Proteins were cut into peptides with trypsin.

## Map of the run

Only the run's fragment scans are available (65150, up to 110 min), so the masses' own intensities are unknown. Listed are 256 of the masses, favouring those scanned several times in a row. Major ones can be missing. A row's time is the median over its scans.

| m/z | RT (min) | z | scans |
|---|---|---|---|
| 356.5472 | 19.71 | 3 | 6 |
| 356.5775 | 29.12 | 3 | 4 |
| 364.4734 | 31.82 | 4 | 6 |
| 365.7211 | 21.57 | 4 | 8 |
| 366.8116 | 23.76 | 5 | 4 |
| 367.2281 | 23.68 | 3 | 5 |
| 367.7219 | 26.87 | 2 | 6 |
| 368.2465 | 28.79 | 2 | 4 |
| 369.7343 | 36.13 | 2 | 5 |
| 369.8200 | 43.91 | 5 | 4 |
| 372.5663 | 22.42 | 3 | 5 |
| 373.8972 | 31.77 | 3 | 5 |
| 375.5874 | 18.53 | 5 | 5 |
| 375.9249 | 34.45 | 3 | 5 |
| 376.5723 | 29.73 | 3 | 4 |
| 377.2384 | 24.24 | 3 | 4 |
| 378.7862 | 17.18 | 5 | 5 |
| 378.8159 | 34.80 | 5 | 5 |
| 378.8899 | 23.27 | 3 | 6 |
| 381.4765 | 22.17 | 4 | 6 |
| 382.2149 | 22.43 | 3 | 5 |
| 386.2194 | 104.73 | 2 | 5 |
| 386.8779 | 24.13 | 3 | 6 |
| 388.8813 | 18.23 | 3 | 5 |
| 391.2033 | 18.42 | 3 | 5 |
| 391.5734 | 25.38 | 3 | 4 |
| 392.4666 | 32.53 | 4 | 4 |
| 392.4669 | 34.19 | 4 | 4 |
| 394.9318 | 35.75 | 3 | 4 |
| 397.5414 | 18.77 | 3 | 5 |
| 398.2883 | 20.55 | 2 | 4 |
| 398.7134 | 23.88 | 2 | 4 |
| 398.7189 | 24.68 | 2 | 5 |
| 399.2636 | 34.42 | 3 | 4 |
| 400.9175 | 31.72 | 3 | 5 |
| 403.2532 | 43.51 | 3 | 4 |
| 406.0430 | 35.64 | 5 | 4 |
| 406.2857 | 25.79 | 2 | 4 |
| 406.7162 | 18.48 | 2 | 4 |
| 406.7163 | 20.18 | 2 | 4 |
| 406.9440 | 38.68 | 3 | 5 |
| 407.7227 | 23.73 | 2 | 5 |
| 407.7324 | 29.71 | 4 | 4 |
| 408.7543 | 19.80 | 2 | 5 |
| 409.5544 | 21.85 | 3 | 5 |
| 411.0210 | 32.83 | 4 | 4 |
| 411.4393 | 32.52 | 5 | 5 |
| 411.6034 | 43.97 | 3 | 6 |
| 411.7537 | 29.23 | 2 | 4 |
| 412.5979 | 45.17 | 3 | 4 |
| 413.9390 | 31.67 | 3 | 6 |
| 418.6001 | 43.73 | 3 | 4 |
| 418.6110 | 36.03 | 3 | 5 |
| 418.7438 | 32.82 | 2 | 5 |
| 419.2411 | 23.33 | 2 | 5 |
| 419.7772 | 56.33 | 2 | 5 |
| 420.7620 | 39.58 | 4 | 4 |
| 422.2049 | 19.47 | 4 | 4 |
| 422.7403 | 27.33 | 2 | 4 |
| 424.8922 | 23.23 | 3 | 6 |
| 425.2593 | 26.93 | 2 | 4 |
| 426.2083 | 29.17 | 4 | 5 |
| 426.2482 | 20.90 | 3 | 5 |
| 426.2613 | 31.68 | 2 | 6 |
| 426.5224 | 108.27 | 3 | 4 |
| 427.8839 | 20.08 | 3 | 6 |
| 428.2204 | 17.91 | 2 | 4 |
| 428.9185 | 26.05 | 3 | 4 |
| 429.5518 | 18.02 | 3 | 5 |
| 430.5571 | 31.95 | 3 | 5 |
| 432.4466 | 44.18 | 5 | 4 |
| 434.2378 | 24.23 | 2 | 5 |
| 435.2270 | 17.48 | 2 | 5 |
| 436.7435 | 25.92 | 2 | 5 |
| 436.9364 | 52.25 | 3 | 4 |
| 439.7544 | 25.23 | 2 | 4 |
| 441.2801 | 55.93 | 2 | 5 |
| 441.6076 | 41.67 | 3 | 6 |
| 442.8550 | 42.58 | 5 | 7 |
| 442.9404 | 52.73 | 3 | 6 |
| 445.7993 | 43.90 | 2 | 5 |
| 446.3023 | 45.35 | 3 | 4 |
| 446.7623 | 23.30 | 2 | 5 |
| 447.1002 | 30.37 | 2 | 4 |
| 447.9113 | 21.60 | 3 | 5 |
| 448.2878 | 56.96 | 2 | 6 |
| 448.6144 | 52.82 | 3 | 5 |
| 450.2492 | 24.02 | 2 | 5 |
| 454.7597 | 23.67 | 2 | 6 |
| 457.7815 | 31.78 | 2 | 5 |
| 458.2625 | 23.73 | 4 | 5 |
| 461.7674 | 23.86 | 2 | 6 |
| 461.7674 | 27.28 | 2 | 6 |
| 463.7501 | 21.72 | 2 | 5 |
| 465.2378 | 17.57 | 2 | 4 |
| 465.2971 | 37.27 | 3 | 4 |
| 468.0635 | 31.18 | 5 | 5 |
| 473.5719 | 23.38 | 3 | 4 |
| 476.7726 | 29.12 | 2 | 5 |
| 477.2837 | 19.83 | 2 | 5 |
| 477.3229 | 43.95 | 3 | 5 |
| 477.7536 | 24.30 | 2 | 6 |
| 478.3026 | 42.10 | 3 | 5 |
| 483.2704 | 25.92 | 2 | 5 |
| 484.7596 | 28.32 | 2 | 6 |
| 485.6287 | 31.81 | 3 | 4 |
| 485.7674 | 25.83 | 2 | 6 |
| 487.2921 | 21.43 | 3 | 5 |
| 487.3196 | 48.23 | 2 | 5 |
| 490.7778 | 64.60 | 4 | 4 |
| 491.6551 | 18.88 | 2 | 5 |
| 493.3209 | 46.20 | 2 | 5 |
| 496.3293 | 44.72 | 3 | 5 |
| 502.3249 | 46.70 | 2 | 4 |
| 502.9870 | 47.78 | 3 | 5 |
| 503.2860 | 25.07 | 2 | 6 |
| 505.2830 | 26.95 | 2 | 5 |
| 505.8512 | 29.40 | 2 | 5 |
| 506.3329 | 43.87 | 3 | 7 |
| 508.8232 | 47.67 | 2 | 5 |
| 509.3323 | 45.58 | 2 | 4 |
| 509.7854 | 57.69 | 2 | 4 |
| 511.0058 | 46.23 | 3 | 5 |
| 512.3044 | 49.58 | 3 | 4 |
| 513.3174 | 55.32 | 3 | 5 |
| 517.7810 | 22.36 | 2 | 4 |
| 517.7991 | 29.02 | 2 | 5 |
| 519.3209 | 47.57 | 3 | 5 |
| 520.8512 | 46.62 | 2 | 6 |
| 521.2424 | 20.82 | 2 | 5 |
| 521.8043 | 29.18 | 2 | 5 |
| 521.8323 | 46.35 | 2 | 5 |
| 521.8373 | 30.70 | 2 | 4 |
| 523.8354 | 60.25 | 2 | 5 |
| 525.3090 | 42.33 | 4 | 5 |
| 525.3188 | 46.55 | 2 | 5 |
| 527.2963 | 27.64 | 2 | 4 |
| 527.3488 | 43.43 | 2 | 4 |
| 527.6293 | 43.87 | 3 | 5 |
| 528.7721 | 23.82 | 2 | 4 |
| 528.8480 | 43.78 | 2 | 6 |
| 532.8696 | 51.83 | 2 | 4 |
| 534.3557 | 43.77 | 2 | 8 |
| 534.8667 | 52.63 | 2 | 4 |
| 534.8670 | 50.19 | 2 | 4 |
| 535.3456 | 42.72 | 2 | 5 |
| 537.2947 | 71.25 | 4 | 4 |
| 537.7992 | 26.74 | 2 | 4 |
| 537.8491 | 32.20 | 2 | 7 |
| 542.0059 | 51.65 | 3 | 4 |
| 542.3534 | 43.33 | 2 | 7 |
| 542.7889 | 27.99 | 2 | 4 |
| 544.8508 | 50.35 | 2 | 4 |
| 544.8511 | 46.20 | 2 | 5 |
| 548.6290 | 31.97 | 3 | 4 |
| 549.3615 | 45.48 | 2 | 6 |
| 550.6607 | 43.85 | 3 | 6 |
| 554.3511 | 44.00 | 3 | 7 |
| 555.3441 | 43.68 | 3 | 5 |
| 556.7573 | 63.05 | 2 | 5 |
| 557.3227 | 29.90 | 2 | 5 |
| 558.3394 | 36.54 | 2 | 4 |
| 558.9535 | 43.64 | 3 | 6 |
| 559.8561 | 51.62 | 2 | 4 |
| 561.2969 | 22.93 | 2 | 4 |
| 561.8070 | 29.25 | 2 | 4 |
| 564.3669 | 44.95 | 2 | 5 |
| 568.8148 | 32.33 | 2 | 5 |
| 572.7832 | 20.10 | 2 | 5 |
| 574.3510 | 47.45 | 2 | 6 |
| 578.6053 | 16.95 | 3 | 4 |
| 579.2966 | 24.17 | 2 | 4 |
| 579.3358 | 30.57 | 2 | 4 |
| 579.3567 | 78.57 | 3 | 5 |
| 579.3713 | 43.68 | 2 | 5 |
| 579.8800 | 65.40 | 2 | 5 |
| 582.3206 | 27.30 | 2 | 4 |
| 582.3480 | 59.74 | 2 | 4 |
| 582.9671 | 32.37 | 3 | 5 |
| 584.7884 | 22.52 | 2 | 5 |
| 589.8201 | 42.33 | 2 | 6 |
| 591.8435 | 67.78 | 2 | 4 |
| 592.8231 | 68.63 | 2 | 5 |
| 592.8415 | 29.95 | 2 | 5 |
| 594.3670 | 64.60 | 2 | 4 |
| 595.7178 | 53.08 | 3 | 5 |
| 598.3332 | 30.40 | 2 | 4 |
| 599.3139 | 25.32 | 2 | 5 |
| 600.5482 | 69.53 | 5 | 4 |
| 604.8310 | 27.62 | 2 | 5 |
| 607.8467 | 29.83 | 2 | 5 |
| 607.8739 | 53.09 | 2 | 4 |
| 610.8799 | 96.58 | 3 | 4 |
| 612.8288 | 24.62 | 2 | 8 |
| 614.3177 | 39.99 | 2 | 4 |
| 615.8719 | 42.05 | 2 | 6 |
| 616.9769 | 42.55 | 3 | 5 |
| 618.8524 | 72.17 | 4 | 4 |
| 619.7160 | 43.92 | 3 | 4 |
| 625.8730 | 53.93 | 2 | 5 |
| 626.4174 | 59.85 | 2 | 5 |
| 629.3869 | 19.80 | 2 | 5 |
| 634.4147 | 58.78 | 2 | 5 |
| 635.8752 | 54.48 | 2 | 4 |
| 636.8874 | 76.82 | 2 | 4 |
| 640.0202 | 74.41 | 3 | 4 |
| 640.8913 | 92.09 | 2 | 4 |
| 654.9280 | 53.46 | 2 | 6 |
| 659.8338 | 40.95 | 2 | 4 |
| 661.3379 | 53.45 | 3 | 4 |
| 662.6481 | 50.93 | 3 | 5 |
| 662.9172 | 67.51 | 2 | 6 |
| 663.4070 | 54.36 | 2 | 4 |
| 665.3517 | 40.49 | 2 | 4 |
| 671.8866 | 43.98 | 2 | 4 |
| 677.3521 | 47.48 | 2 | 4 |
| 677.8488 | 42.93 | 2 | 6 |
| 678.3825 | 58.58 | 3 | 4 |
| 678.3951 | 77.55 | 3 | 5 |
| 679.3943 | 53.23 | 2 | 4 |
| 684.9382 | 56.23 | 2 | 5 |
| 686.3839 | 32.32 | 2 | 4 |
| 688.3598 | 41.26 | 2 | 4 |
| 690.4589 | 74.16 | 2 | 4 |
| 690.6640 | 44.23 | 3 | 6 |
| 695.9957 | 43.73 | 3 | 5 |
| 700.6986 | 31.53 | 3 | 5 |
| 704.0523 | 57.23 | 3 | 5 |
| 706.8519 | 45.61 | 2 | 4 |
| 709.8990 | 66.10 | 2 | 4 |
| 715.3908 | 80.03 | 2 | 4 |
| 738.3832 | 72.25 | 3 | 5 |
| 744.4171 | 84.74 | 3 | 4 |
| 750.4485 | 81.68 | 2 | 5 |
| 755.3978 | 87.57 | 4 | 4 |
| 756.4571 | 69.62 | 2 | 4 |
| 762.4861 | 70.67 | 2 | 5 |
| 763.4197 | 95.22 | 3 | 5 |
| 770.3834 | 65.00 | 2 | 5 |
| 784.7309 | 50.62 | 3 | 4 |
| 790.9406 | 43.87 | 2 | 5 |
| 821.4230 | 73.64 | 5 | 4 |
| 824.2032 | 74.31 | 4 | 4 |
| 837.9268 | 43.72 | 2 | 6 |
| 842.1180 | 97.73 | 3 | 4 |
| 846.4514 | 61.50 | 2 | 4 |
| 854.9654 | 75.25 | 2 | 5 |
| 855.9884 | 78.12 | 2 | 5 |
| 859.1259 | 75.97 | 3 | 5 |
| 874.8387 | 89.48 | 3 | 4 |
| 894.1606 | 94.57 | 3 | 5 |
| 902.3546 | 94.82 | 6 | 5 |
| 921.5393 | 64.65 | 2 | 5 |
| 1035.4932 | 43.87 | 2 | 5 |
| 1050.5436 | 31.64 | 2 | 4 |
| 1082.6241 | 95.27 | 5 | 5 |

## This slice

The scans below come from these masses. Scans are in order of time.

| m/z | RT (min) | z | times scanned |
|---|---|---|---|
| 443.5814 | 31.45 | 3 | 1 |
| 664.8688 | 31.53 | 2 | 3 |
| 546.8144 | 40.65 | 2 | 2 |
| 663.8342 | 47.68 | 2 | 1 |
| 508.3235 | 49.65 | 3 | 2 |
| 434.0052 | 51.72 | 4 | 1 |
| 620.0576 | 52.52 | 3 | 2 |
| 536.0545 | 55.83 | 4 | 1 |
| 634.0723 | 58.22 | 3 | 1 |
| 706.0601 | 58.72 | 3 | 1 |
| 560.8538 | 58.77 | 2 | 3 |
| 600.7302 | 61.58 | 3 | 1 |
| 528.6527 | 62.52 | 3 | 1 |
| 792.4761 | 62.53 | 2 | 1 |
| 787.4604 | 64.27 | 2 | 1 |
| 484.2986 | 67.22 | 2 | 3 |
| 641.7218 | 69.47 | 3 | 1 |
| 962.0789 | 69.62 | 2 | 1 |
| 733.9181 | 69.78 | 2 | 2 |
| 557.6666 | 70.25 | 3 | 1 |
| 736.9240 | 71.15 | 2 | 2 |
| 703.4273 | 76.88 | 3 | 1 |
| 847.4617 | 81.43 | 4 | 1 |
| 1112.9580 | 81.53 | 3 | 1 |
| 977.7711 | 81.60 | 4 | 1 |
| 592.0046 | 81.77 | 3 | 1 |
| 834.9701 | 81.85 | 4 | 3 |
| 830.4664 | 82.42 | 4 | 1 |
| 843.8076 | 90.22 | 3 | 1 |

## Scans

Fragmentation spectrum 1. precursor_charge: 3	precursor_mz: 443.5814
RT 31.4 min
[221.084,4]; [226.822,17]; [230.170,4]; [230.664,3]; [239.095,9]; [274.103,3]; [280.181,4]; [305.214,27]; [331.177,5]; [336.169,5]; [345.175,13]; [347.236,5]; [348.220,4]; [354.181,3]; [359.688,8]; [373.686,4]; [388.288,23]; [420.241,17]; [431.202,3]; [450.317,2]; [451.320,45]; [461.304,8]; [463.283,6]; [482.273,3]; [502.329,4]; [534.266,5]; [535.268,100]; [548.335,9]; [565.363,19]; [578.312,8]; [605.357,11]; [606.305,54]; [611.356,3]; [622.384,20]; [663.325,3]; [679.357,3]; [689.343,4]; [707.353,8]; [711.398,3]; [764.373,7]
Ions assigned:
y1 451.320
y2 565.363
y3 622.384
b1 420.241
b2 535.268
b3 606.305
b4 707.353
b5 764.373
y2-NH3 548.335
y3-NH3 605.357
b4-H2O 689.343
a3 578.312
a4 679.357
whole tag 305.214
Likeliest peptide: [TMTpro]-DDATGNK[TMTpro]
Assignment confidence: confident
Other possibilities: none close

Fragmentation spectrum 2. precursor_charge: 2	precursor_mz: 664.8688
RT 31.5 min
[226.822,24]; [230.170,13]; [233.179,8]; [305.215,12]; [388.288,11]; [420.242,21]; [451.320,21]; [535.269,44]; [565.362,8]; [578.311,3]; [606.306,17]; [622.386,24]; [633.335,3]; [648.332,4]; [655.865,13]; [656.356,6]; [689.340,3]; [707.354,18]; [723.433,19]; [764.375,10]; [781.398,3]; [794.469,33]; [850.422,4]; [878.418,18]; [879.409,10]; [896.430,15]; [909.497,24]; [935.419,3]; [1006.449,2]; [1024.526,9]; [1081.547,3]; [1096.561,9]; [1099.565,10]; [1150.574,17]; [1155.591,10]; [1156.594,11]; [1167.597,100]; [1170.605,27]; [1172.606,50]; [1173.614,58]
The same neutral mass as scan 1, at another charge and at about the same time. Shared peaks include that scan's b1, b2, b3, b4, b5, y1, y2 and y3.
Ions assigned:
y1 451.320
y2 565.362
y3 622.386
y4 723.433
y5 794.469
y6 909.497
b1 420.242
b2 535.269
b3 606.306
b4 707.354
b5 764.375
b6 878.418
b4-H2O 689.340
a3 578.311
a6 850.422
p-H2O^2+ 655.865
p-NH3^2+ 656.356
whole tag 305.215
Likeliest peptide: [TMTpro]-DDATGNK[TMTpro]
Assignment confidence: confident
Other possibilities: none close

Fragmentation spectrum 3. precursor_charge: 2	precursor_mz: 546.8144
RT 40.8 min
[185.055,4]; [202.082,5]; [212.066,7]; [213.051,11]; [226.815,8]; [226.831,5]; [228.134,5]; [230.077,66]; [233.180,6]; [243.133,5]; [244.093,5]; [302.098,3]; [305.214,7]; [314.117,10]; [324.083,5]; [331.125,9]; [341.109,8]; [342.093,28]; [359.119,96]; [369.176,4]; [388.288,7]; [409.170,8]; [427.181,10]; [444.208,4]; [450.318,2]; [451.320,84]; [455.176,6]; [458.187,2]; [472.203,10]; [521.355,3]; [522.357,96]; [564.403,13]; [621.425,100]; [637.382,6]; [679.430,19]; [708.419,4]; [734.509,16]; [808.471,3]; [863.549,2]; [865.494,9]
Ions assigned:
y1 451.320
y2 522.357
y3 621.425
y4 734.509
y5 863.549
b2 230.077
b3 359.119
b4 472.203
b2-H2O 212.066
b2-NH3 213.051
b3-H2O 341.109
b3-NH3 342.093
b4-NH3 455.176
a2 202.082
a3 331.125
a4 444.208
internal EI 243.133
internal NE 244.093
whole tag 305.214
Likeliest peptide: DNEIVAK[TMTpro]
Assignment confidence: confident
Other possibilities: none close

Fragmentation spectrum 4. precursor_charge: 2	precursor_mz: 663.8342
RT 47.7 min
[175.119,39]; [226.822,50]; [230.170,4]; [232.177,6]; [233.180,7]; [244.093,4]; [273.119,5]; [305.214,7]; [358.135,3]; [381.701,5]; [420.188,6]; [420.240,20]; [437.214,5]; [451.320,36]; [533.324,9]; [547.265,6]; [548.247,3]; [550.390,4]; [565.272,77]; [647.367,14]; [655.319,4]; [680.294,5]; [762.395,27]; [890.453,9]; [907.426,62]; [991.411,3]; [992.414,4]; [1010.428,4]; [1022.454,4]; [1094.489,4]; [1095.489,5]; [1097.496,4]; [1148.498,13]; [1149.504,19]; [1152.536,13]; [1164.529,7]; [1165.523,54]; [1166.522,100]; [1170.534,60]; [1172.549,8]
Ions assigned:
y1 175.119
y3 437.214
y4 565.272
y5 680.294
y7 907.426
b1 420.240
b2 533.324
b3 647.367
b4 762.395
b5 890.453
y2-NH3 273.119
y3-NH3 420.188
y4-H2O 547.265
y4-NH3 548.247
p-NH3^2+ 655.319
internal DQ 244.093
internal NDQ 358.135
whole tag 305.214
Likeliest peptide: [TMTpro]-DLNDQFDR
Assignment confidence: confident
Other possibilities: none close

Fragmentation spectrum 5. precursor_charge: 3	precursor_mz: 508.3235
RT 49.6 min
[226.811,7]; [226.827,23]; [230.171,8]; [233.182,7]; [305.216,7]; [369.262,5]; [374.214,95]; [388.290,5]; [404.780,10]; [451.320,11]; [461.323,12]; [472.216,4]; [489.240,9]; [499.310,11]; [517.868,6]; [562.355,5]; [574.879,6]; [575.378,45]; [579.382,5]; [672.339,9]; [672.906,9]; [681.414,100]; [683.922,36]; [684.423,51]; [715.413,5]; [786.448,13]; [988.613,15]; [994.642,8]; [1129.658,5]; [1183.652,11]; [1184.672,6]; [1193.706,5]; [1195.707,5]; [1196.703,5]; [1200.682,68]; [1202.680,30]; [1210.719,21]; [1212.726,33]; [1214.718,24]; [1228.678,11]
Ions assigned:
y3 374.214
y4 489.240
y6 715.413
y7 786.448
b1^2+ 369.262
b2^2+ 404.780
b3^2+ 461.323
b4^2+ 517.868
b5^2+ 575.378
y4-NH3 472.216
whole tag 305.216
Likeliest peptide: [TMTpro]-K[TMTpro]ALLDAQR
Assignment confidence: confident
Other possibilities: none close

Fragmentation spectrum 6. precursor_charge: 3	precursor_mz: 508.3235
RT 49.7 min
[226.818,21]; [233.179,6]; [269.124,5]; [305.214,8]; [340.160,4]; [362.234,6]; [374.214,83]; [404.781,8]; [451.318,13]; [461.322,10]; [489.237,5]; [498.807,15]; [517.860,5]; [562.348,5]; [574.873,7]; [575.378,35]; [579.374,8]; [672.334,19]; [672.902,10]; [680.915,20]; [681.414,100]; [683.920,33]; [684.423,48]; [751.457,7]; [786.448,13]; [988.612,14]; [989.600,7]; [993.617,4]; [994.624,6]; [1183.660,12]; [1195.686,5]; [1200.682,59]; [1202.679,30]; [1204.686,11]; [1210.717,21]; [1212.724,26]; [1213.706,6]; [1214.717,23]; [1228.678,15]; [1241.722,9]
The same precursor as scan 5 and at about the same time. The peaks in common include that scan's b2^2+, b3^2+, b4^2+, b5^2+, y3, y4 and y7.
Ions assigned:
y3 374.214
y4 489.237
y7 786.448
b2^2+ 404.781
b3^2+ 461.322
b4^2+ 517.860
b5^2+ 575.378
whole tag 305.214
Likeliest peptide: [TMTpro]-K[TMTpro]ALLDAQR
Assignment confidence: confident
Other possibilities: none close

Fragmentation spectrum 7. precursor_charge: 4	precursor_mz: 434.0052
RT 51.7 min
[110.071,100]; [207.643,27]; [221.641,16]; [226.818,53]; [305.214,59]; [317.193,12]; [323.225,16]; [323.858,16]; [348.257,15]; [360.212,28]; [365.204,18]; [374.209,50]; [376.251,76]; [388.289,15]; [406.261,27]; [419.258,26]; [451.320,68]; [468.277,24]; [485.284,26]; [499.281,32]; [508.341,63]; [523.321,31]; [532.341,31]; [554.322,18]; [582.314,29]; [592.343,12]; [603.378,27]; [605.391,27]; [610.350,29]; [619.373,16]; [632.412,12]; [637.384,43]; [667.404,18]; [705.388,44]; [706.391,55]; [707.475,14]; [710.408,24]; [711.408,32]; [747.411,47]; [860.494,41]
Ions assigned:
y1 451.320
y2 508.341
y3 637.384
b1 376.251
b2 523.321
b3 610.350
b4 747.411
b4^2+ 374.209
b5 860.494
b6^2+ 499.281
y3-H2O 619.373
y4-NH3^2+ 360.212
y6-NH3^2+ 485.284
b3-H2O 592.343
b4-H2O^2+ 365.204
a1 348.257
imm H 110.071
whole tag 305.214
Likeliest peptide: [TMTpro]-AFSHLHVEGK[TMTpro]
Assignment confidence: confident
Other possibilities: none close

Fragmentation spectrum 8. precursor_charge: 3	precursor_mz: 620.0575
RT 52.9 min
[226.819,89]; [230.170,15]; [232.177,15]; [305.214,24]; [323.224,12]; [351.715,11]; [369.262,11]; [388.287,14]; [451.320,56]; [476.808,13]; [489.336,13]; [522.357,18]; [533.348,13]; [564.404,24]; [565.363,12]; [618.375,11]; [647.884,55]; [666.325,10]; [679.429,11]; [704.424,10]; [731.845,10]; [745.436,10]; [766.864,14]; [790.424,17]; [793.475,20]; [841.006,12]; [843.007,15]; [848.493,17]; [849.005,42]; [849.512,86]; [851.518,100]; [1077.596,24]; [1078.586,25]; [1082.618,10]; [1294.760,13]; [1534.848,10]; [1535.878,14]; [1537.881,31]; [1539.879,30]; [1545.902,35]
Ions assigned:
y1 451.320
y2 564.404
y3 679.429
y4 793.475
b1^2+ 369.262
b3^2+ 476.808
b4^2+ 533.348
b6 1294.760
b6^2+ 647.884
b7^2+ 704.424
whole tag 305.214
Likeliest peptide: [TMTpro]-K[TMTpro]QSINDLK[TMTpro]
Assignment confidence: confident
Other possibilities: none close

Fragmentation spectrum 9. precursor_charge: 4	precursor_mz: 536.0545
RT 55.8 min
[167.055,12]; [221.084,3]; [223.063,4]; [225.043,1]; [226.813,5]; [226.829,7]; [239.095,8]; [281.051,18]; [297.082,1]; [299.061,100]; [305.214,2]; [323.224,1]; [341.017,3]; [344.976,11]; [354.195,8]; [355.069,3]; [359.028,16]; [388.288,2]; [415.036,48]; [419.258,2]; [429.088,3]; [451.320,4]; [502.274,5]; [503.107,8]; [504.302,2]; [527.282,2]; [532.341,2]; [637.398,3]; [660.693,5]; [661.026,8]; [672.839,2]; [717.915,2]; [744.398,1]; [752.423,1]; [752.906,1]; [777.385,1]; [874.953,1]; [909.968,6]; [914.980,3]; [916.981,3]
Ions assigned:
y1 451.320
y2 637.398
y3 752.423
y6^2+ 717.915
b3^2+ 354.195
b7^2+ 752.906
b7^3+ 502.274
b4-NH3 777.385
b7-NH3^2+ 744.398
whole tag 305.214
Likeliest peptide: [TMTpro]-RMDSYK[TMTpro]DWK[TMTpro]
Assignment confidence: tentative
Other possibilities: none close

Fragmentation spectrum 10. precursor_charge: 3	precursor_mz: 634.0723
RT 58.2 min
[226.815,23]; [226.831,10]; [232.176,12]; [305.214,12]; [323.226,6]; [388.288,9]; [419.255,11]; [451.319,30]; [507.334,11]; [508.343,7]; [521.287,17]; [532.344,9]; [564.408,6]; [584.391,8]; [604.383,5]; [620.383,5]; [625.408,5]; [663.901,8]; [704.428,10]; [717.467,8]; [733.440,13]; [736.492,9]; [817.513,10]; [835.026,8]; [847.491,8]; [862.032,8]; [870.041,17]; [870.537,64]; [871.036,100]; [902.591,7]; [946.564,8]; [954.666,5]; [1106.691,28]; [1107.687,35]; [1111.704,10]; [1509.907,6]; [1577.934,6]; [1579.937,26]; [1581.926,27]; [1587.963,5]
Ions assigned:
y1 451.319
y3 954.666
y5^2+ 584.391
b2 521.287
b4 733.440
b5 847.491
b6 946.564
y6-NH3^2+ 625.408
whole tag 305.214
Likeliest peptide: [TMTpro]-SELVNVAK[TMTpro]K[TMTpro]
Assignment confidence: confident
Other possibilities: none close

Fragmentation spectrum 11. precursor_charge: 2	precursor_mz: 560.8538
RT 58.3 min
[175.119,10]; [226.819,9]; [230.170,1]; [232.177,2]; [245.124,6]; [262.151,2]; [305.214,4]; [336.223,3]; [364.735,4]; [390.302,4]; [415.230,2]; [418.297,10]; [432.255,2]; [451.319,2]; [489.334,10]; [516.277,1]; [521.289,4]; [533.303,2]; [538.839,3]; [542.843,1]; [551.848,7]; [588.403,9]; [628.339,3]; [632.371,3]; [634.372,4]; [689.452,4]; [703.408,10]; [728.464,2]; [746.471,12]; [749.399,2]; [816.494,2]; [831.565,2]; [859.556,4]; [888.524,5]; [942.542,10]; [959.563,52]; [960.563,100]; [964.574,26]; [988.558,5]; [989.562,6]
Ions assigned:
y1 175.119
y2 262.151
y4 432.255
y5 533.303
y6 632.371
y7 703.408
b1 418.297
b2 489.334
b3 588.403
b4 689.452
b5 746.471
b6 859.556
y2-NH3 245.124
y4-NH3 415.230
y5-NH3 516.277
b5-H2O 728.464
a1 390.302
a6 831.565
p-H2O^2+ 551.848
whole tag 305.214
Likeliest peptide: [TMTpro]-LAVTGLSR
Assignment confidence: confident
Other possibilities: none close

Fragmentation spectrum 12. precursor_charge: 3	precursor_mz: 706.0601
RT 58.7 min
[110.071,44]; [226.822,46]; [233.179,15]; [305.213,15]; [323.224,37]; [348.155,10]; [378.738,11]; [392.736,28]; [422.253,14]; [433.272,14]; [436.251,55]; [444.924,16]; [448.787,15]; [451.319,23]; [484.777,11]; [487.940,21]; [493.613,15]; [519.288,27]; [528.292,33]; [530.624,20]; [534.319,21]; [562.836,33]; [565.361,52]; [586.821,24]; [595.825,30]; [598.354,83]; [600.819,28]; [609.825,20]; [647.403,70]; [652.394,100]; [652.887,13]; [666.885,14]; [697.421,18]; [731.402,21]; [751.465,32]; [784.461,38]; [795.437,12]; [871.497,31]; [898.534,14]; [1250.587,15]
Ions assigned:
y1 451.319
y3 565.361
y4 652.394
y5 751.465
y6 898.534
b1 433.272
b2 534.319
b3 647.403
b4 784.461
b4^2+ 392.736
b5 871.497
b5^2+ 436.251
b6^2+ 484.777
b7^2+ 528.292
b8^2+ 609.825
b7-H2O^2+ 519.288
b8-H2O^2+ 600.819
internal PSY 348.155
imm H 110.071
whole tag 305.213
Likeliest peptide: [TMTpro]-QTLHSPSYFVSGGK[TMTpro]
Assignment confidence: confident
Other possibilities: none close

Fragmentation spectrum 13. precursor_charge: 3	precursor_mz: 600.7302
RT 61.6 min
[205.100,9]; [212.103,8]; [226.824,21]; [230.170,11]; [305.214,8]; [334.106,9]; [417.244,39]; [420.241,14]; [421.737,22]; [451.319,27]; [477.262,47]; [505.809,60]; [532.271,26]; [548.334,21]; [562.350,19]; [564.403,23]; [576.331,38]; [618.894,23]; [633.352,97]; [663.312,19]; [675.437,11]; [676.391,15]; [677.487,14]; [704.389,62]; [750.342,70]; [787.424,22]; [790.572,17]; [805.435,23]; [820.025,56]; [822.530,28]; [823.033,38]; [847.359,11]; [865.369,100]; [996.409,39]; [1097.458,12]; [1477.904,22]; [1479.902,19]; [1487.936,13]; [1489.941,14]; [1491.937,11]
Ions assigned:
y1 451.319
y2 564.403
y3 677.487
y4 790.572
b4^2+ 505.809
b5^2+ 562.350
b6^2+ 618.894
b7^2+ 675.437
whole tag 305.214
Likeliest peptide: [TMTpro]-SK[TMTpro]ADIIIK[TMTpro]
Assignment confidence: confident
Other possibilities: none close
Likely co-fragmented peptide: [TMTpro]-DGVGATMDSMDLER/3 at m/z 600.95, with y3 417.244, b2 477.262, y4 532.271, b3 576.331, b4 633.352, y5 663.312, b5 704.389, y6 750.342, b6 805.435, y7 865.369, y8 996.409, y9 1097.458

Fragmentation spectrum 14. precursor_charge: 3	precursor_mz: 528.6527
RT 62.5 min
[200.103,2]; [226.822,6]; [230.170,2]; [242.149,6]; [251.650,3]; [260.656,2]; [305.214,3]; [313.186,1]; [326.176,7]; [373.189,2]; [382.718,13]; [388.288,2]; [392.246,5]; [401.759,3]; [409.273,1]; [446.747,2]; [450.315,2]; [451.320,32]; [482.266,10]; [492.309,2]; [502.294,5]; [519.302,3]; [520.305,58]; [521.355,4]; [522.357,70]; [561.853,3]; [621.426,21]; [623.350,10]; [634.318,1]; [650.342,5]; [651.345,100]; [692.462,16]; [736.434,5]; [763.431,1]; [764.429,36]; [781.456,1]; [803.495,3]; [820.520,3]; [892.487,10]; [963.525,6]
Ions assigned:
y1 451.320
y2 522.357
y3 621.426
y4 692.462
y5 820.520
b1 392.246
b2 520.305
b3 651.345
b4 764.429
b5 892.487
b6 963.525
y5-NH3 803.495
b2-H2O 502.294
b3-NH3 634.318
a2 492.309
a3 623.350
a4 736.434
internal QA 200.103
internal LQ 242.149
internal LQA 313.186
internal QML 373.189
whole tag 305.214
Likeliest peptide: [TMTpro]-SQMLQAVAK[TMTpro]
Assignment confidence: confident
Other possibilities: none close

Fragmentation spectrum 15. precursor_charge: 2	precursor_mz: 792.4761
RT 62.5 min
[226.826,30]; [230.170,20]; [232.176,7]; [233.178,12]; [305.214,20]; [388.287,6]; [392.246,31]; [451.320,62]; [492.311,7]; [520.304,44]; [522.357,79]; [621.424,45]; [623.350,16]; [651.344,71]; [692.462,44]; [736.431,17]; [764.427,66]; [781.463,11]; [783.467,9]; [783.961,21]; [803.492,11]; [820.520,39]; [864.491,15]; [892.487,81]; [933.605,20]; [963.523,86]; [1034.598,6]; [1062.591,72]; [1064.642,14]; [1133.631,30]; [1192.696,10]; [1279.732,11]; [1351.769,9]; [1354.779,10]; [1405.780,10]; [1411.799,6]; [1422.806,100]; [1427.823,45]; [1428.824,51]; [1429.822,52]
The same neutral mass as scan 14, at another charge and at about the same time. The peaks in common include scan 14's b4, b5, b6, y1, y2, y3, y4 and y5.
Ions assigned:
y1 451.320
y2 522.357
y3 621.424
y4 692.462
y5 820.520
y6 933.605
y7 1064.642
y8 1192.696
b1 392.246
b2 520.304
b3 651.344
b4 764.427
b5 892.487
b6 963.523
b7 1062.591
b8 1133.631
y5-NH3 803.492
a2 492.311
a3 623.350
a4 736.431
a5 864.491
a7 1034.598
p-H2O^2+ 783.467
p-NH3^2+ 783.961
whole tag 305.214
Likeliest peptide: [TMTpro]-SQMLQAVAK[TMTpro]
Assignment confidence: confident
Other possibilities: none close

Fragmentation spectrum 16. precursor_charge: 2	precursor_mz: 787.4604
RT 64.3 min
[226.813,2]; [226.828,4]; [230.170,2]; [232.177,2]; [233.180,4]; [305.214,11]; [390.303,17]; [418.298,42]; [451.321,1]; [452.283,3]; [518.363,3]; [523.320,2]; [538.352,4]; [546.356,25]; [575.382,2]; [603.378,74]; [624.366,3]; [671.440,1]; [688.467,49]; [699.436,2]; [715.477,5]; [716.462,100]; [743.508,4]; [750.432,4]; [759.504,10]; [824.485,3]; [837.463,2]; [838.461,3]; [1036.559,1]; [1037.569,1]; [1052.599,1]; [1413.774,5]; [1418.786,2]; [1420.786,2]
Ions assigned:
y1 451.321
y2 538.352
y4 750.432
y5 837.463
b1 452.283
b2 523.320
b3 624.366
b5 824.485
b7 1036.559
whole tag 305.214
Likeliest peptide: [TMTpro]-FATLSPDSK[TMTpro]
Assignment confidence: fairly confident
Other possibilities: none close

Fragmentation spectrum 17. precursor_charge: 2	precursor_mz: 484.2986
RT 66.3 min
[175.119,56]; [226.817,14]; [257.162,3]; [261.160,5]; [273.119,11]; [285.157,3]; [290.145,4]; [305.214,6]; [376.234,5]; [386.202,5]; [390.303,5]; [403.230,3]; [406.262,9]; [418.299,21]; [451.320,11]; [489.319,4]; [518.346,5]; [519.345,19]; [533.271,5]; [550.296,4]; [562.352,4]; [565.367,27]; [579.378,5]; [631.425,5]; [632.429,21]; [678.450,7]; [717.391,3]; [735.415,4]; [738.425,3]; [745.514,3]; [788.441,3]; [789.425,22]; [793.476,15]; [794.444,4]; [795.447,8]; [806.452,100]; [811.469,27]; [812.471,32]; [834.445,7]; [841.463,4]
Ions assigned: nothing assigned
Likeliest peptide: unassigned

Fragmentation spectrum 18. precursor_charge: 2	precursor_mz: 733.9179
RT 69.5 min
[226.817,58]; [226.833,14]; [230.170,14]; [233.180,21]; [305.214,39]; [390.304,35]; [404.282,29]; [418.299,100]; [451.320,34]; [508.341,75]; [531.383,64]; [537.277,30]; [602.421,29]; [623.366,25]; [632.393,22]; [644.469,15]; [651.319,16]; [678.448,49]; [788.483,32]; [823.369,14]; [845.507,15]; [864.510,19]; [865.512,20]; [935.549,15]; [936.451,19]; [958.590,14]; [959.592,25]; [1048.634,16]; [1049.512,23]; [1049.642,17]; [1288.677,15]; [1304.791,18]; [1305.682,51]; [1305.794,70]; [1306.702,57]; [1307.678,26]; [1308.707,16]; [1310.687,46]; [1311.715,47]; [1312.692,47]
Ions assigned:
y4 537.277
y5 651.319
y7 823.369
y8 936.451
b1 418.299
b2 531.383
b3 644.469
a1 390.304
whole tag 305.214
Likeliest peptide: [TMTpro]-LIIGDNNTFR
Assignment confidence: confident
Other possibilities: none close

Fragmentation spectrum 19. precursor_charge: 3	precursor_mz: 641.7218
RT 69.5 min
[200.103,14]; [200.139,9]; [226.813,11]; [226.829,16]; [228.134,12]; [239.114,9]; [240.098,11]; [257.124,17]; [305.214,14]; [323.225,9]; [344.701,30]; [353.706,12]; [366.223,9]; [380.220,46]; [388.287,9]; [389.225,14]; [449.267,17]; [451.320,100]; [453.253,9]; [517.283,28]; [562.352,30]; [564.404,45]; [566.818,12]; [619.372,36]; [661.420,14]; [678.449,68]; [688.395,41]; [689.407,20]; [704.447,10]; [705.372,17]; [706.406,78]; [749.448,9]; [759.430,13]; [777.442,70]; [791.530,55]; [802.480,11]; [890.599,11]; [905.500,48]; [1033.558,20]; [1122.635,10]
Ions assigned:
y1 451.320
y2 564.404
y3 678.449
y4 791.530
y5 890.599
b2 449.267
b3 562.352
b4 619.372
b5 706.406
b6 777.442
b7 905.500
b8 1033.558
y3-NH3 661.420
b5-H2O 688.395
b6-H2O 759.430
a6 749.448
internal AQ 200.103
internal QV-CO 200.139
internal QV 228.134
internal QQ 257.124
whole tag 305.214
Likeliest peptide: [TMTpro]-GSLGSAQQVINLK[TMTpro]
Assignment confidence: confident
Other possibilities: none close

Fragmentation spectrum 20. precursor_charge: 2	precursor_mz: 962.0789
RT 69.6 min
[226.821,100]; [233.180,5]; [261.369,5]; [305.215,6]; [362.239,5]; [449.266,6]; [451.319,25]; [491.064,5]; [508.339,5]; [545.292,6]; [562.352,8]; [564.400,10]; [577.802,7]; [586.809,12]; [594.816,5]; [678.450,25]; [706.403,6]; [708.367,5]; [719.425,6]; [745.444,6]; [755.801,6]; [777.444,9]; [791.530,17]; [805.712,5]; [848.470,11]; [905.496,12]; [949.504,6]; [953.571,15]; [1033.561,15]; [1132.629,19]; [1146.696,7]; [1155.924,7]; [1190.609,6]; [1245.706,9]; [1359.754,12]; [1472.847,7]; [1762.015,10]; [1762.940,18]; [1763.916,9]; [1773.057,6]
Same neutral mass as scan 19, at another charge and at about the same time. Recurring here: scan 19's b5, b6, b7, b8, y1, y2, y3 and y4.
Ions assigned:
y1 451.319
y2 564.400
y3 678.450
y4 791.530
y7 1146.696
b1 362.239
b2 449.266
b3 562.352
b5 706.403
b6 777.444
b7 905.496
b8 1033.561
b9 1132.629
b10 1245.706
b11 1359.754
b12 1472.847
p-NH3^2+ 953.571
whole tag 305.215
Likeliest peptide: [TMTpro]-GSLGSAQQVINLK[TMTpro]
Assignment confidence: confident
Other possibilities: none close

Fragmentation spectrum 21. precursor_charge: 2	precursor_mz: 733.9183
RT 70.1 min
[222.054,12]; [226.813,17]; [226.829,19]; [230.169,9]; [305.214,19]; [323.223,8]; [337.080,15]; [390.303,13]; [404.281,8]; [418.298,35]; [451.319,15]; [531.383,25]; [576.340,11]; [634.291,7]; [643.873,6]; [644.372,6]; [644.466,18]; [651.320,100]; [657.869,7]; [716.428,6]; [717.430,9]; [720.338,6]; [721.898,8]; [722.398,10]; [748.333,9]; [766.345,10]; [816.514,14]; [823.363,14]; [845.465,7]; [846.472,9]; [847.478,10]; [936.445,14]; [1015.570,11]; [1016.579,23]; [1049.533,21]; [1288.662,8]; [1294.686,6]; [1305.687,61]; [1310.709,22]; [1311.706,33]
Same precursor as scan 18. The peaks in common include scan 18's b1, b2, b3, y5, y7 and y8.
Ions assigned:
y5 651.320
y6 766.345
y7 823.363
y8 936.445
y9 1049.533
b1 418.298
b2 531.383
b3 644.466
b5 816.514
y5-NH3 634.291
y6-H2O 748.333
a1 390.303
whole tag 305.214
Likeliest peptide: [TMTpro]-LIIGDNNTFR
Assignment confidence: confident
Other possibilities: none close

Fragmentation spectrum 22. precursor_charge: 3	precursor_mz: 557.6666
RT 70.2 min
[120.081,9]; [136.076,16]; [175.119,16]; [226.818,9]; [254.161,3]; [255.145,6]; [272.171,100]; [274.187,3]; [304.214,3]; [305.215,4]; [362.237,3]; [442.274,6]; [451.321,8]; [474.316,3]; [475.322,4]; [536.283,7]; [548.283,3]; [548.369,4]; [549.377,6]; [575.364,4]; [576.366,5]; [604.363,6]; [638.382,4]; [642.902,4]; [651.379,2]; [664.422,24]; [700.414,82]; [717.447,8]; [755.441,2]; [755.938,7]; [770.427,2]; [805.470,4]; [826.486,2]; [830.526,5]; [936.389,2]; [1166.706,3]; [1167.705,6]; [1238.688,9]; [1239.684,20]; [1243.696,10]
Ions assigned:
y1 175.119
y2 272.171
b1 362.237
b2 475.322
b3 604.363
b4 717.447
b5 830.526
b9^2+ 642.902
b10^2+ 700.414
y2-H2O 254.161
y2-NH3 255.145
a3 576.366
whole tag 305.215
Likeliest peptide: [TMTpro]-GLEIILQGRDPR
Assignment confidence: confident
Other possibilities: none close

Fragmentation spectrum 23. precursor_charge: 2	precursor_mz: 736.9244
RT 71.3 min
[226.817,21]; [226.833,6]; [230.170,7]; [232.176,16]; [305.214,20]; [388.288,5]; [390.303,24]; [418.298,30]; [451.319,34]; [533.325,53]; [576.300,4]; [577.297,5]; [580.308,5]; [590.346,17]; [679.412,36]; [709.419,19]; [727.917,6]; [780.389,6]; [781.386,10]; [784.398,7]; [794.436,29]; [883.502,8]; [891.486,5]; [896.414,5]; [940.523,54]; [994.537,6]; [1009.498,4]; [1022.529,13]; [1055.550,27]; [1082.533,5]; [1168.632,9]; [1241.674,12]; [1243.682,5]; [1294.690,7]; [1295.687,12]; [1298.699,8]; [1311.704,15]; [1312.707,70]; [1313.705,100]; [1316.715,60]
Ions assigned:
y1 451.319
y3 679.412
y5 883.502
y6 940.523
y7 1055.550
b1 418.298
b2 533.325
b3 590.346
b5 794.436
b6 891.486
b7 1022.529
a1 390.303
a7 994.537
p-H2O^2+ 727.917
whole tag 305.214
Likeliest peptide: [TMTpro]-IDGFGPMK[TMTpro]
Assignment confidence: confident
Other possibilities: none close

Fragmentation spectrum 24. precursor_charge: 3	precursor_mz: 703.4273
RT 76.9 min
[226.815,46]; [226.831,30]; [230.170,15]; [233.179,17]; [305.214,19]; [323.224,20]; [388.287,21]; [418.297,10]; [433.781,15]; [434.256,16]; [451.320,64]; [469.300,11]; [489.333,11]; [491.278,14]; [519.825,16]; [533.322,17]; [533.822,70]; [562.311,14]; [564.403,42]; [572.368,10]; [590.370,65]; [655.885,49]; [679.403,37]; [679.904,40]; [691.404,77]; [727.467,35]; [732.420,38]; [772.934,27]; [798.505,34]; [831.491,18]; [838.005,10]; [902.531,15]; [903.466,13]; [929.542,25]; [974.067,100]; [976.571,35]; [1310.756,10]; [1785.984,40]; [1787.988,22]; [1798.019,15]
Ions assigned:
y1 451.320
y2 564.403
y3 727.467
y4 798.505
y5 929.542
y9^2+ 838.005
b1 434.256
b2^2+ 433.781
b3^2+ 469.300
b4^2+ 533.822
b5^2+ 590.370
b6 1310.756
b6^2+ 655.885
b7^2+ 691.404
b8^2+ 772.934
whole tag 305.214
Likeliest peptide: [TMTpro]-EK[TMTpro]AEIMAYLK[TMTpro]
Assignment confidence: confident
Other possibilities: none close

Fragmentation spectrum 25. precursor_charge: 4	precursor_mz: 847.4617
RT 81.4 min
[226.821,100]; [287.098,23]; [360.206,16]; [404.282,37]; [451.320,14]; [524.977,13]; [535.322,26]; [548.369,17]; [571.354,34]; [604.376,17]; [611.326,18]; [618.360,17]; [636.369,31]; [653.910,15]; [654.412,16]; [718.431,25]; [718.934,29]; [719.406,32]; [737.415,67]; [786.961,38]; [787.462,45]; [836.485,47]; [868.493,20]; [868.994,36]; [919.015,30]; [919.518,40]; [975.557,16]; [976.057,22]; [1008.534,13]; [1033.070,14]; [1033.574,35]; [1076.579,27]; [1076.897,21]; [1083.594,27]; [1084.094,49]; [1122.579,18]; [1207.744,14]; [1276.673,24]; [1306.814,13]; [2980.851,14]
Ions assigned:
y5 571.354
y8 1207.744
y8^2+ 604.376
y9 1306.814
y9^2+ 653.910
y10^2+ 718.431
y11^2+ 786.961
y11^3+ 524.977
y12^2+ 868.493
y13^2+ 919.015
y14^2+ 975.557
y15^2+ 1033.070
y16^2+ 1083.594
b1 404.282
b2 535.322
b3 636.369
b4 737.415
b5 836.485
b7 1008.534
b8 1122.579
b3-H2O 618.360
b4-H2O 719.406
internal N[Deamidated]GN 287.098
y9^2+ iso1 654.412
y10^2+ iso1 718.934
y11^2+ iso1 787.462
y12^2+ iso1 868.994
y13^2+ iso1 919.518
y14^2+ iso1 976.057
y15^2+ iso1 1033.574
y16^2+ iso1 1084.094
Likeliest peptide: [TMTpro]-VMTTVN[Deamidated]GNVTDITYHEVFGK[TMTpro]PVSIR
Assignment confidence: fairly confident
Other possibilities: none close

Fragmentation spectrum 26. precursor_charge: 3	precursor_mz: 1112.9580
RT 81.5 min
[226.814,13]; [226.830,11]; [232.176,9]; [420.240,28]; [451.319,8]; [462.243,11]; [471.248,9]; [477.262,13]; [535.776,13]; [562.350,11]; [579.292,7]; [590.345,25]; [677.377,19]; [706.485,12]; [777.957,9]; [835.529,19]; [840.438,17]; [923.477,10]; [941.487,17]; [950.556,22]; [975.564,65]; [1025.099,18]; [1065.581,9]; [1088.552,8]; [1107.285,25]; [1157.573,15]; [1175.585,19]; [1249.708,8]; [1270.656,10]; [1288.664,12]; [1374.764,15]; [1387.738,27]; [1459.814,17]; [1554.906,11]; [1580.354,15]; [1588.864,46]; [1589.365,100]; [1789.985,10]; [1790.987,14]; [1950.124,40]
Ions assigned:
y1 451.319
y3 706.485
y4 835.529
y5 950.556
y6 1065.581
y8 1554.906
y8^2+ 777.957
y12 1950.124
y12^2+ 975.564
y13^2+ 1025.099
b1 420.240
b2 477.262
b3 590.345
b4 677.377
b5 840.438
b6 941.487
b7 1088.552
b8 1175.585
b9 1288.664
b10 1387.738
b6-H2O 923.477
b8-H2O 1157.573
b9-H2O 1270.656
a3 562.350
p-NH3^3+ 1107.285
Likeliest peptide: [TMTpro]-DGISYTFSIVPNALGK[TMTpro]DDEVRK[TMTpro]
Assignment confidence: confident
Other possibilities: none close

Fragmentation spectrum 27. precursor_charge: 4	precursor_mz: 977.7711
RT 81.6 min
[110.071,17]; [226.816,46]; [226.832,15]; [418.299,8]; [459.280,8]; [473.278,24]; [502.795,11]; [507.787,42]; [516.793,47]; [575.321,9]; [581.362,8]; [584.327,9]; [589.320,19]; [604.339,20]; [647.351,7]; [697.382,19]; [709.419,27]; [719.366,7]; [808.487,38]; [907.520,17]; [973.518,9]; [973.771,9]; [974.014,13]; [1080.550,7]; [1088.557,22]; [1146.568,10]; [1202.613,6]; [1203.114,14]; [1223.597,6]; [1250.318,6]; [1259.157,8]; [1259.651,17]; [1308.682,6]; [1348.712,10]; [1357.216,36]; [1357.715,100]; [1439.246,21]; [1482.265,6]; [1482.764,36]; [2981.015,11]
Ions assigned:
y5 604.339
y6 719.366
y10 1223.597
y19^2+ 1088.557
y21^2+ 1202.613
y22^2+ 1259.157
y23^2+ 1308.682
y24^2+ 1357.216
y26^2+ 1482.265
b1 418.299
b2 581.362
b3 709.419
b4 808.487
b5^2+ 473.278
b6^2+ 516.793
y24-NH3^2+ 1348.712
b6-H2O^2+ 507.787
b7-H2O^2+ 589.320
p-NH3^4+ 973.518
imm H 110.071
p-NH3^4+ iso1 973.771
p-NH3^4+ iso2 974.014
y21^2+ iso1 1203.114
y22^2+ iso1 1259.651
y24^2+ iso1 1357.715
Likeliest peptide: [TMTpro]-IYQVHSYPVLLDQGTRPTNVVNQYVDITQSR
Assignment confidence: fairly confident
Other possibilities: none close

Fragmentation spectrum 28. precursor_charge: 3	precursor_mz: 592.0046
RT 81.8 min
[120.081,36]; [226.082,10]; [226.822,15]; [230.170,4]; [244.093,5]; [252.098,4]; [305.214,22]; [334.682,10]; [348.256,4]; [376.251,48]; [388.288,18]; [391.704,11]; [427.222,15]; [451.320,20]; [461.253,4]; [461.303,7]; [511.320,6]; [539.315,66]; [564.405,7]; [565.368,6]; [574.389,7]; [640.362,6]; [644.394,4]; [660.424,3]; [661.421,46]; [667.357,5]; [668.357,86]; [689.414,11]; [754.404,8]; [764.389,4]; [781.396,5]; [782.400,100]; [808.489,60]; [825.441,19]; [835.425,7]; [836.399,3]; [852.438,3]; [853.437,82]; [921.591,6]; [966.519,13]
Ions assigned:
y1 451.320
y2 564.405
y3 661.421
y4 808.489
b1 376.251
b2 539.315
b3 668.357
b4 782.400
b5 853.437
b6 966.519
y3-NH3 644.394
b4-H2O 764.389
b5-H2O 835.425
a1 348.256
a2 511.320
a3 640.362
a4 754.404
a5 825.441
internal EN-H2O 226.082
internal EN 244.093
imm F 120.081
whole tag 305.214
Likeliest peptide: [TMTpro]-AYENALFN[Ammonia-loss]LK[TMTpro]
Assignment confidence: leaning
Other possibilities: none close

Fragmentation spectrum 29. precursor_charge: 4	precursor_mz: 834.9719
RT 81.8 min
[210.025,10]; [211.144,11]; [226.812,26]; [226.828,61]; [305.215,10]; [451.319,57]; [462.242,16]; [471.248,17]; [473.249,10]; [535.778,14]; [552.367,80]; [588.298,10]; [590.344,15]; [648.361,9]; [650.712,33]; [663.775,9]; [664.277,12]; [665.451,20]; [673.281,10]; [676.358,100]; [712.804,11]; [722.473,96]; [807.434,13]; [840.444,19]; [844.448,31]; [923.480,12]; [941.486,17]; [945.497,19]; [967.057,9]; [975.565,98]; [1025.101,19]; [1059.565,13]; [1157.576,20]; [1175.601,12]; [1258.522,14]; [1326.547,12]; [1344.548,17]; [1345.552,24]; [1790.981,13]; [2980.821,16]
Same neutral mass as scan 26, at another charge and at about the same time. Shared peaks include that scan's b3, b5, b6, b8, y1, y12^2+ and y13^2+.
Ions assigned:
y1 451.319
y12^2+ 975.565
y12^3+ 650.712
y13^2+ 1025.101
b3 590.344
b5 840.444
b6 941.486
b8 1175.601
y12-NH3^2+ 967.057
b6-H2O 923.480
b8-H2O 1157.576
whole tag 305.215
Likeliest peptide: [TMTpro]-DGISYTFSIVPNALGK[TMTpro]DDEVRK[TMTpro]
Assignment confidence: fairly confident
Other possibilities: none close

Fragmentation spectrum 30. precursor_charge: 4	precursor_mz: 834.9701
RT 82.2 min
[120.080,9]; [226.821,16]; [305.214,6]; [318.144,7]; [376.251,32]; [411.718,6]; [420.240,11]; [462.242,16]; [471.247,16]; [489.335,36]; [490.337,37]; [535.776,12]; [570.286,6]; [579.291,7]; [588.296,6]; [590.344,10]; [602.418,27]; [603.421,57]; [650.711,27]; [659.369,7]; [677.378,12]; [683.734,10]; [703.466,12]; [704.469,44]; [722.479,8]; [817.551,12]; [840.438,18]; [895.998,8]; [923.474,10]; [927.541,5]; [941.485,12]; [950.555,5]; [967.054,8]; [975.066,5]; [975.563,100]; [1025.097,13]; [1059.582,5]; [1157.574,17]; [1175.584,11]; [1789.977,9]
Same neutral mass as scan 26, in a different charge state. Shared peaks include scan 26's b3, b4, b5, b6, b8, y5, y12^2+ and y13^2+.
Ions assigned:
y5 950.555
y12^2+ 975.563
y12^3+ 650.711
y13^2+ 1025.097
y13^3+ 683.734
b1 420.240
b3 590.344
b4 677.378
b5 840.438
b6 941.485
b8 1175.584
y12-NH3^2+ 967.054
b4-H2O 659.369
b6-H2O 923.474
b8-H2O 1157.574
imm F 120.080
whole tag 305.214
Likeliest peptide: [TMTpro]-DGISYTFSIVPNALGK[TMTpro]DDEVRK[TMTpro]
Assignment confidence: fairly confident
Other possibilities: none close

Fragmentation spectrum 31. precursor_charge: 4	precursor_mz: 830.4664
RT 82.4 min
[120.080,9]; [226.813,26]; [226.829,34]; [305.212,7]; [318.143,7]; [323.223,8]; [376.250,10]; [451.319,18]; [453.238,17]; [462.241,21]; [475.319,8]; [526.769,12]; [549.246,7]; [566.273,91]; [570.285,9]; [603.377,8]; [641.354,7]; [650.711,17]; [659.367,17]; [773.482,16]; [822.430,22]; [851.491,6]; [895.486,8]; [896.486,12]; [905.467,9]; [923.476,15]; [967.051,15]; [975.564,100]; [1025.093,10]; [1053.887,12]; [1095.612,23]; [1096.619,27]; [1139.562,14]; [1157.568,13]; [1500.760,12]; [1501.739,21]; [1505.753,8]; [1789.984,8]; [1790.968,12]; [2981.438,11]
Ions assigned:
y1 451.319
y12^2+ 975.564
y12^3+ 650.711
y13^2+ 1025.093
b4 659.367
b5 822.430
b6 923.476
b8 1157.568
y12-NH3^2+ 967.051
b4-H2O 641.354
b6-H2O 905.467
b8-H2O 1139.562
a6 895.486
imm F 120.080
whole tag 305.212
Likeliest peptide: [TMTpro]-D[Dehydrated]GISYTFSIVPNALGK[TMTpro]DDEVRK[TMTpro]
Assignment confidence: doubtful
Other possibilities: [TMTpro]-DGIS[Dehydrated]YTFSIVPNALGK[TMTpro]DDEVRK[TMTpro] (doubtful)
The fragments leave the site open.

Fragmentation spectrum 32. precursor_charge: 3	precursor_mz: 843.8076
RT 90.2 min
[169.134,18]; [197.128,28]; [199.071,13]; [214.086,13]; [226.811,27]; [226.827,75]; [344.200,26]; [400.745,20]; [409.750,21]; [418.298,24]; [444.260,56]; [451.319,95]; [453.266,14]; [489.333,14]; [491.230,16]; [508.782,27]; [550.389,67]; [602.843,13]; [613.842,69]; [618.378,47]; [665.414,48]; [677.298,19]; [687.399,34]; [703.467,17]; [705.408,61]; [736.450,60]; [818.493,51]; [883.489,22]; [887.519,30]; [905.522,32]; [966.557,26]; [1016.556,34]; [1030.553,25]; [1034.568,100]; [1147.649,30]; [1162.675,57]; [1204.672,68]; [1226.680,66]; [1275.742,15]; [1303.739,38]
Ions assigned:
y1 451.319
y2 550.389
y3 665.414
y4 736.450
y5 883.489
y6 1030.553
y8 1226.680
y8^2+ 613.842
b1 418.298
b2 489.333
b3 618.378
b4 705.408
b5 818.493
b6 905.522
b7 1034.568
b8 1147.649
b9 1204.672
b10 1303.739
y6-CH4SO 966.557
y8-CH4SO 1162.675
b4-H2O 687.399
b6-H2O 887.519
b7-H2O 1016.556
a10 1275.742
internal VP-CO 169.134
internal VP 197.128
internal PVFM[Oxidation] 491.230
internal PVFM[Oxidation]AD 677.298
Likeliest peptide: [TMTpro]-LAESLSEIGVPVFM[Oxidation]ADVK[TMTpro]
Assignment confidence: confident
Other possibilities: none close

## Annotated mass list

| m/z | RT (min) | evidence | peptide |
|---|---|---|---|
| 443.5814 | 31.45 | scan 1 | [TMTpro]-DDATGNK[TMTpro] |
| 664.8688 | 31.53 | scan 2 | [TMTpro]-DDATGNK[TMTpro] |
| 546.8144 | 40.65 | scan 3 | DNEIVAK[TMTpro] |
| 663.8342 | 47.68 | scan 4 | [TMTpro]-DLNDQFDR |
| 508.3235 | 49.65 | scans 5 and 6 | [TMTpro]-K[TMTpro]ALLDAQR |
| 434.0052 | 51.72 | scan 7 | [TMTpro]-AFSHLHVEGK[TMTpro] |
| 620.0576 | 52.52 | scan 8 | [TMTpro]-K[TMTpro]QSINDLK[TMTpro] |
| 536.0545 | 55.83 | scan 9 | [TMTpro]-RMDSYK[TMTpro]DWK[TMTpro] (uncertain) |
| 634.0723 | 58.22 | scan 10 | [TMTpro]-SELVNVAK[TMTpro]K[TMTpro] |
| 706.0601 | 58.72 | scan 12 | [TMTpro]-QTLHSPSYFVSGGK[TMTpro] |
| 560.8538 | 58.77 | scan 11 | [TMTpro]-LAVTGLSR |
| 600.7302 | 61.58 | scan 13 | [TMTpro]-SK[TMTpro]ADIIIK[TMTpro] |
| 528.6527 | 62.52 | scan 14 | [TMTpro]-SQMLQAVAK[TMTpro] |
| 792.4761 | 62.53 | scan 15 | [TMTpro]-SQMLQAVAK[TMTpro] |
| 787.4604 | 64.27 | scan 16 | [TMTpro]-FATLSPDSK[TMTpro] |
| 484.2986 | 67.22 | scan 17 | unknown |
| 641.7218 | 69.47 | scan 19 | [TMTpro]-GSLGSAQQVINLK[TMTpro] |
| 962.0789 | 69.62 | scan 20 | [TMTpro]-GSLGSAQQVINLK[TMTpro] |
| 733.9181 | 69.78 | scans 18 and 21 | [TMTpro]-LIIGDNNTFR |
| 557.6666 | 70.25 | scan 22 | [TMTpro]-GLEIILQGRDPR |
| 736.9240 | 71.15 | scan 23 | [TMTpro]-IDGFGPMK[TMTpro] |
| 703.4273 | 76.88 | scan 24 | [TMTpro]-EK[TMTpro]AEIMAYLK[TMTpro] |
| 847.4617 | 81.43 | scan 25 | [TMTpro]-VMTTVN[Deamidated]GNVTDITYHEVFGK[TMTpro]PVSIR |
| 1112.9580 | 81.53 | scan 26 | [TMTpro]-DGISYTFSIVPNALGK[TMTpro]DDEVRK[TMTpro] |
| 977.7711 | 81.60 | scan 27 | [TMTpro]-IYQVHSYPVLLDQGTRPTNVVNQYVDITQSR |
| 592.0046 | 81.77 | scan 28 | [TMTpro]-AYENALFN[Ammonia-loss]LK[TMTpro] (uncertain) |
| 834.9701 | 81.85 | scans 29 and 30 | [TMTpro]-DGISYTFSIVPNALGK[TMTpro]DDEVRK[TMTpro] |
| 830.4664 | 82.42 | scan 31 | [TMTpro]-D[Dehydrated]GISYTFSIVPNALGK[TMTpro]DDEVRK[TMTpro] (only a guess) |
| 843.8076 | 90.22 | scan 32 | [TMTpro]-LAESLSEIGVPVFM[Oxidation]ADVK[TMTpro] |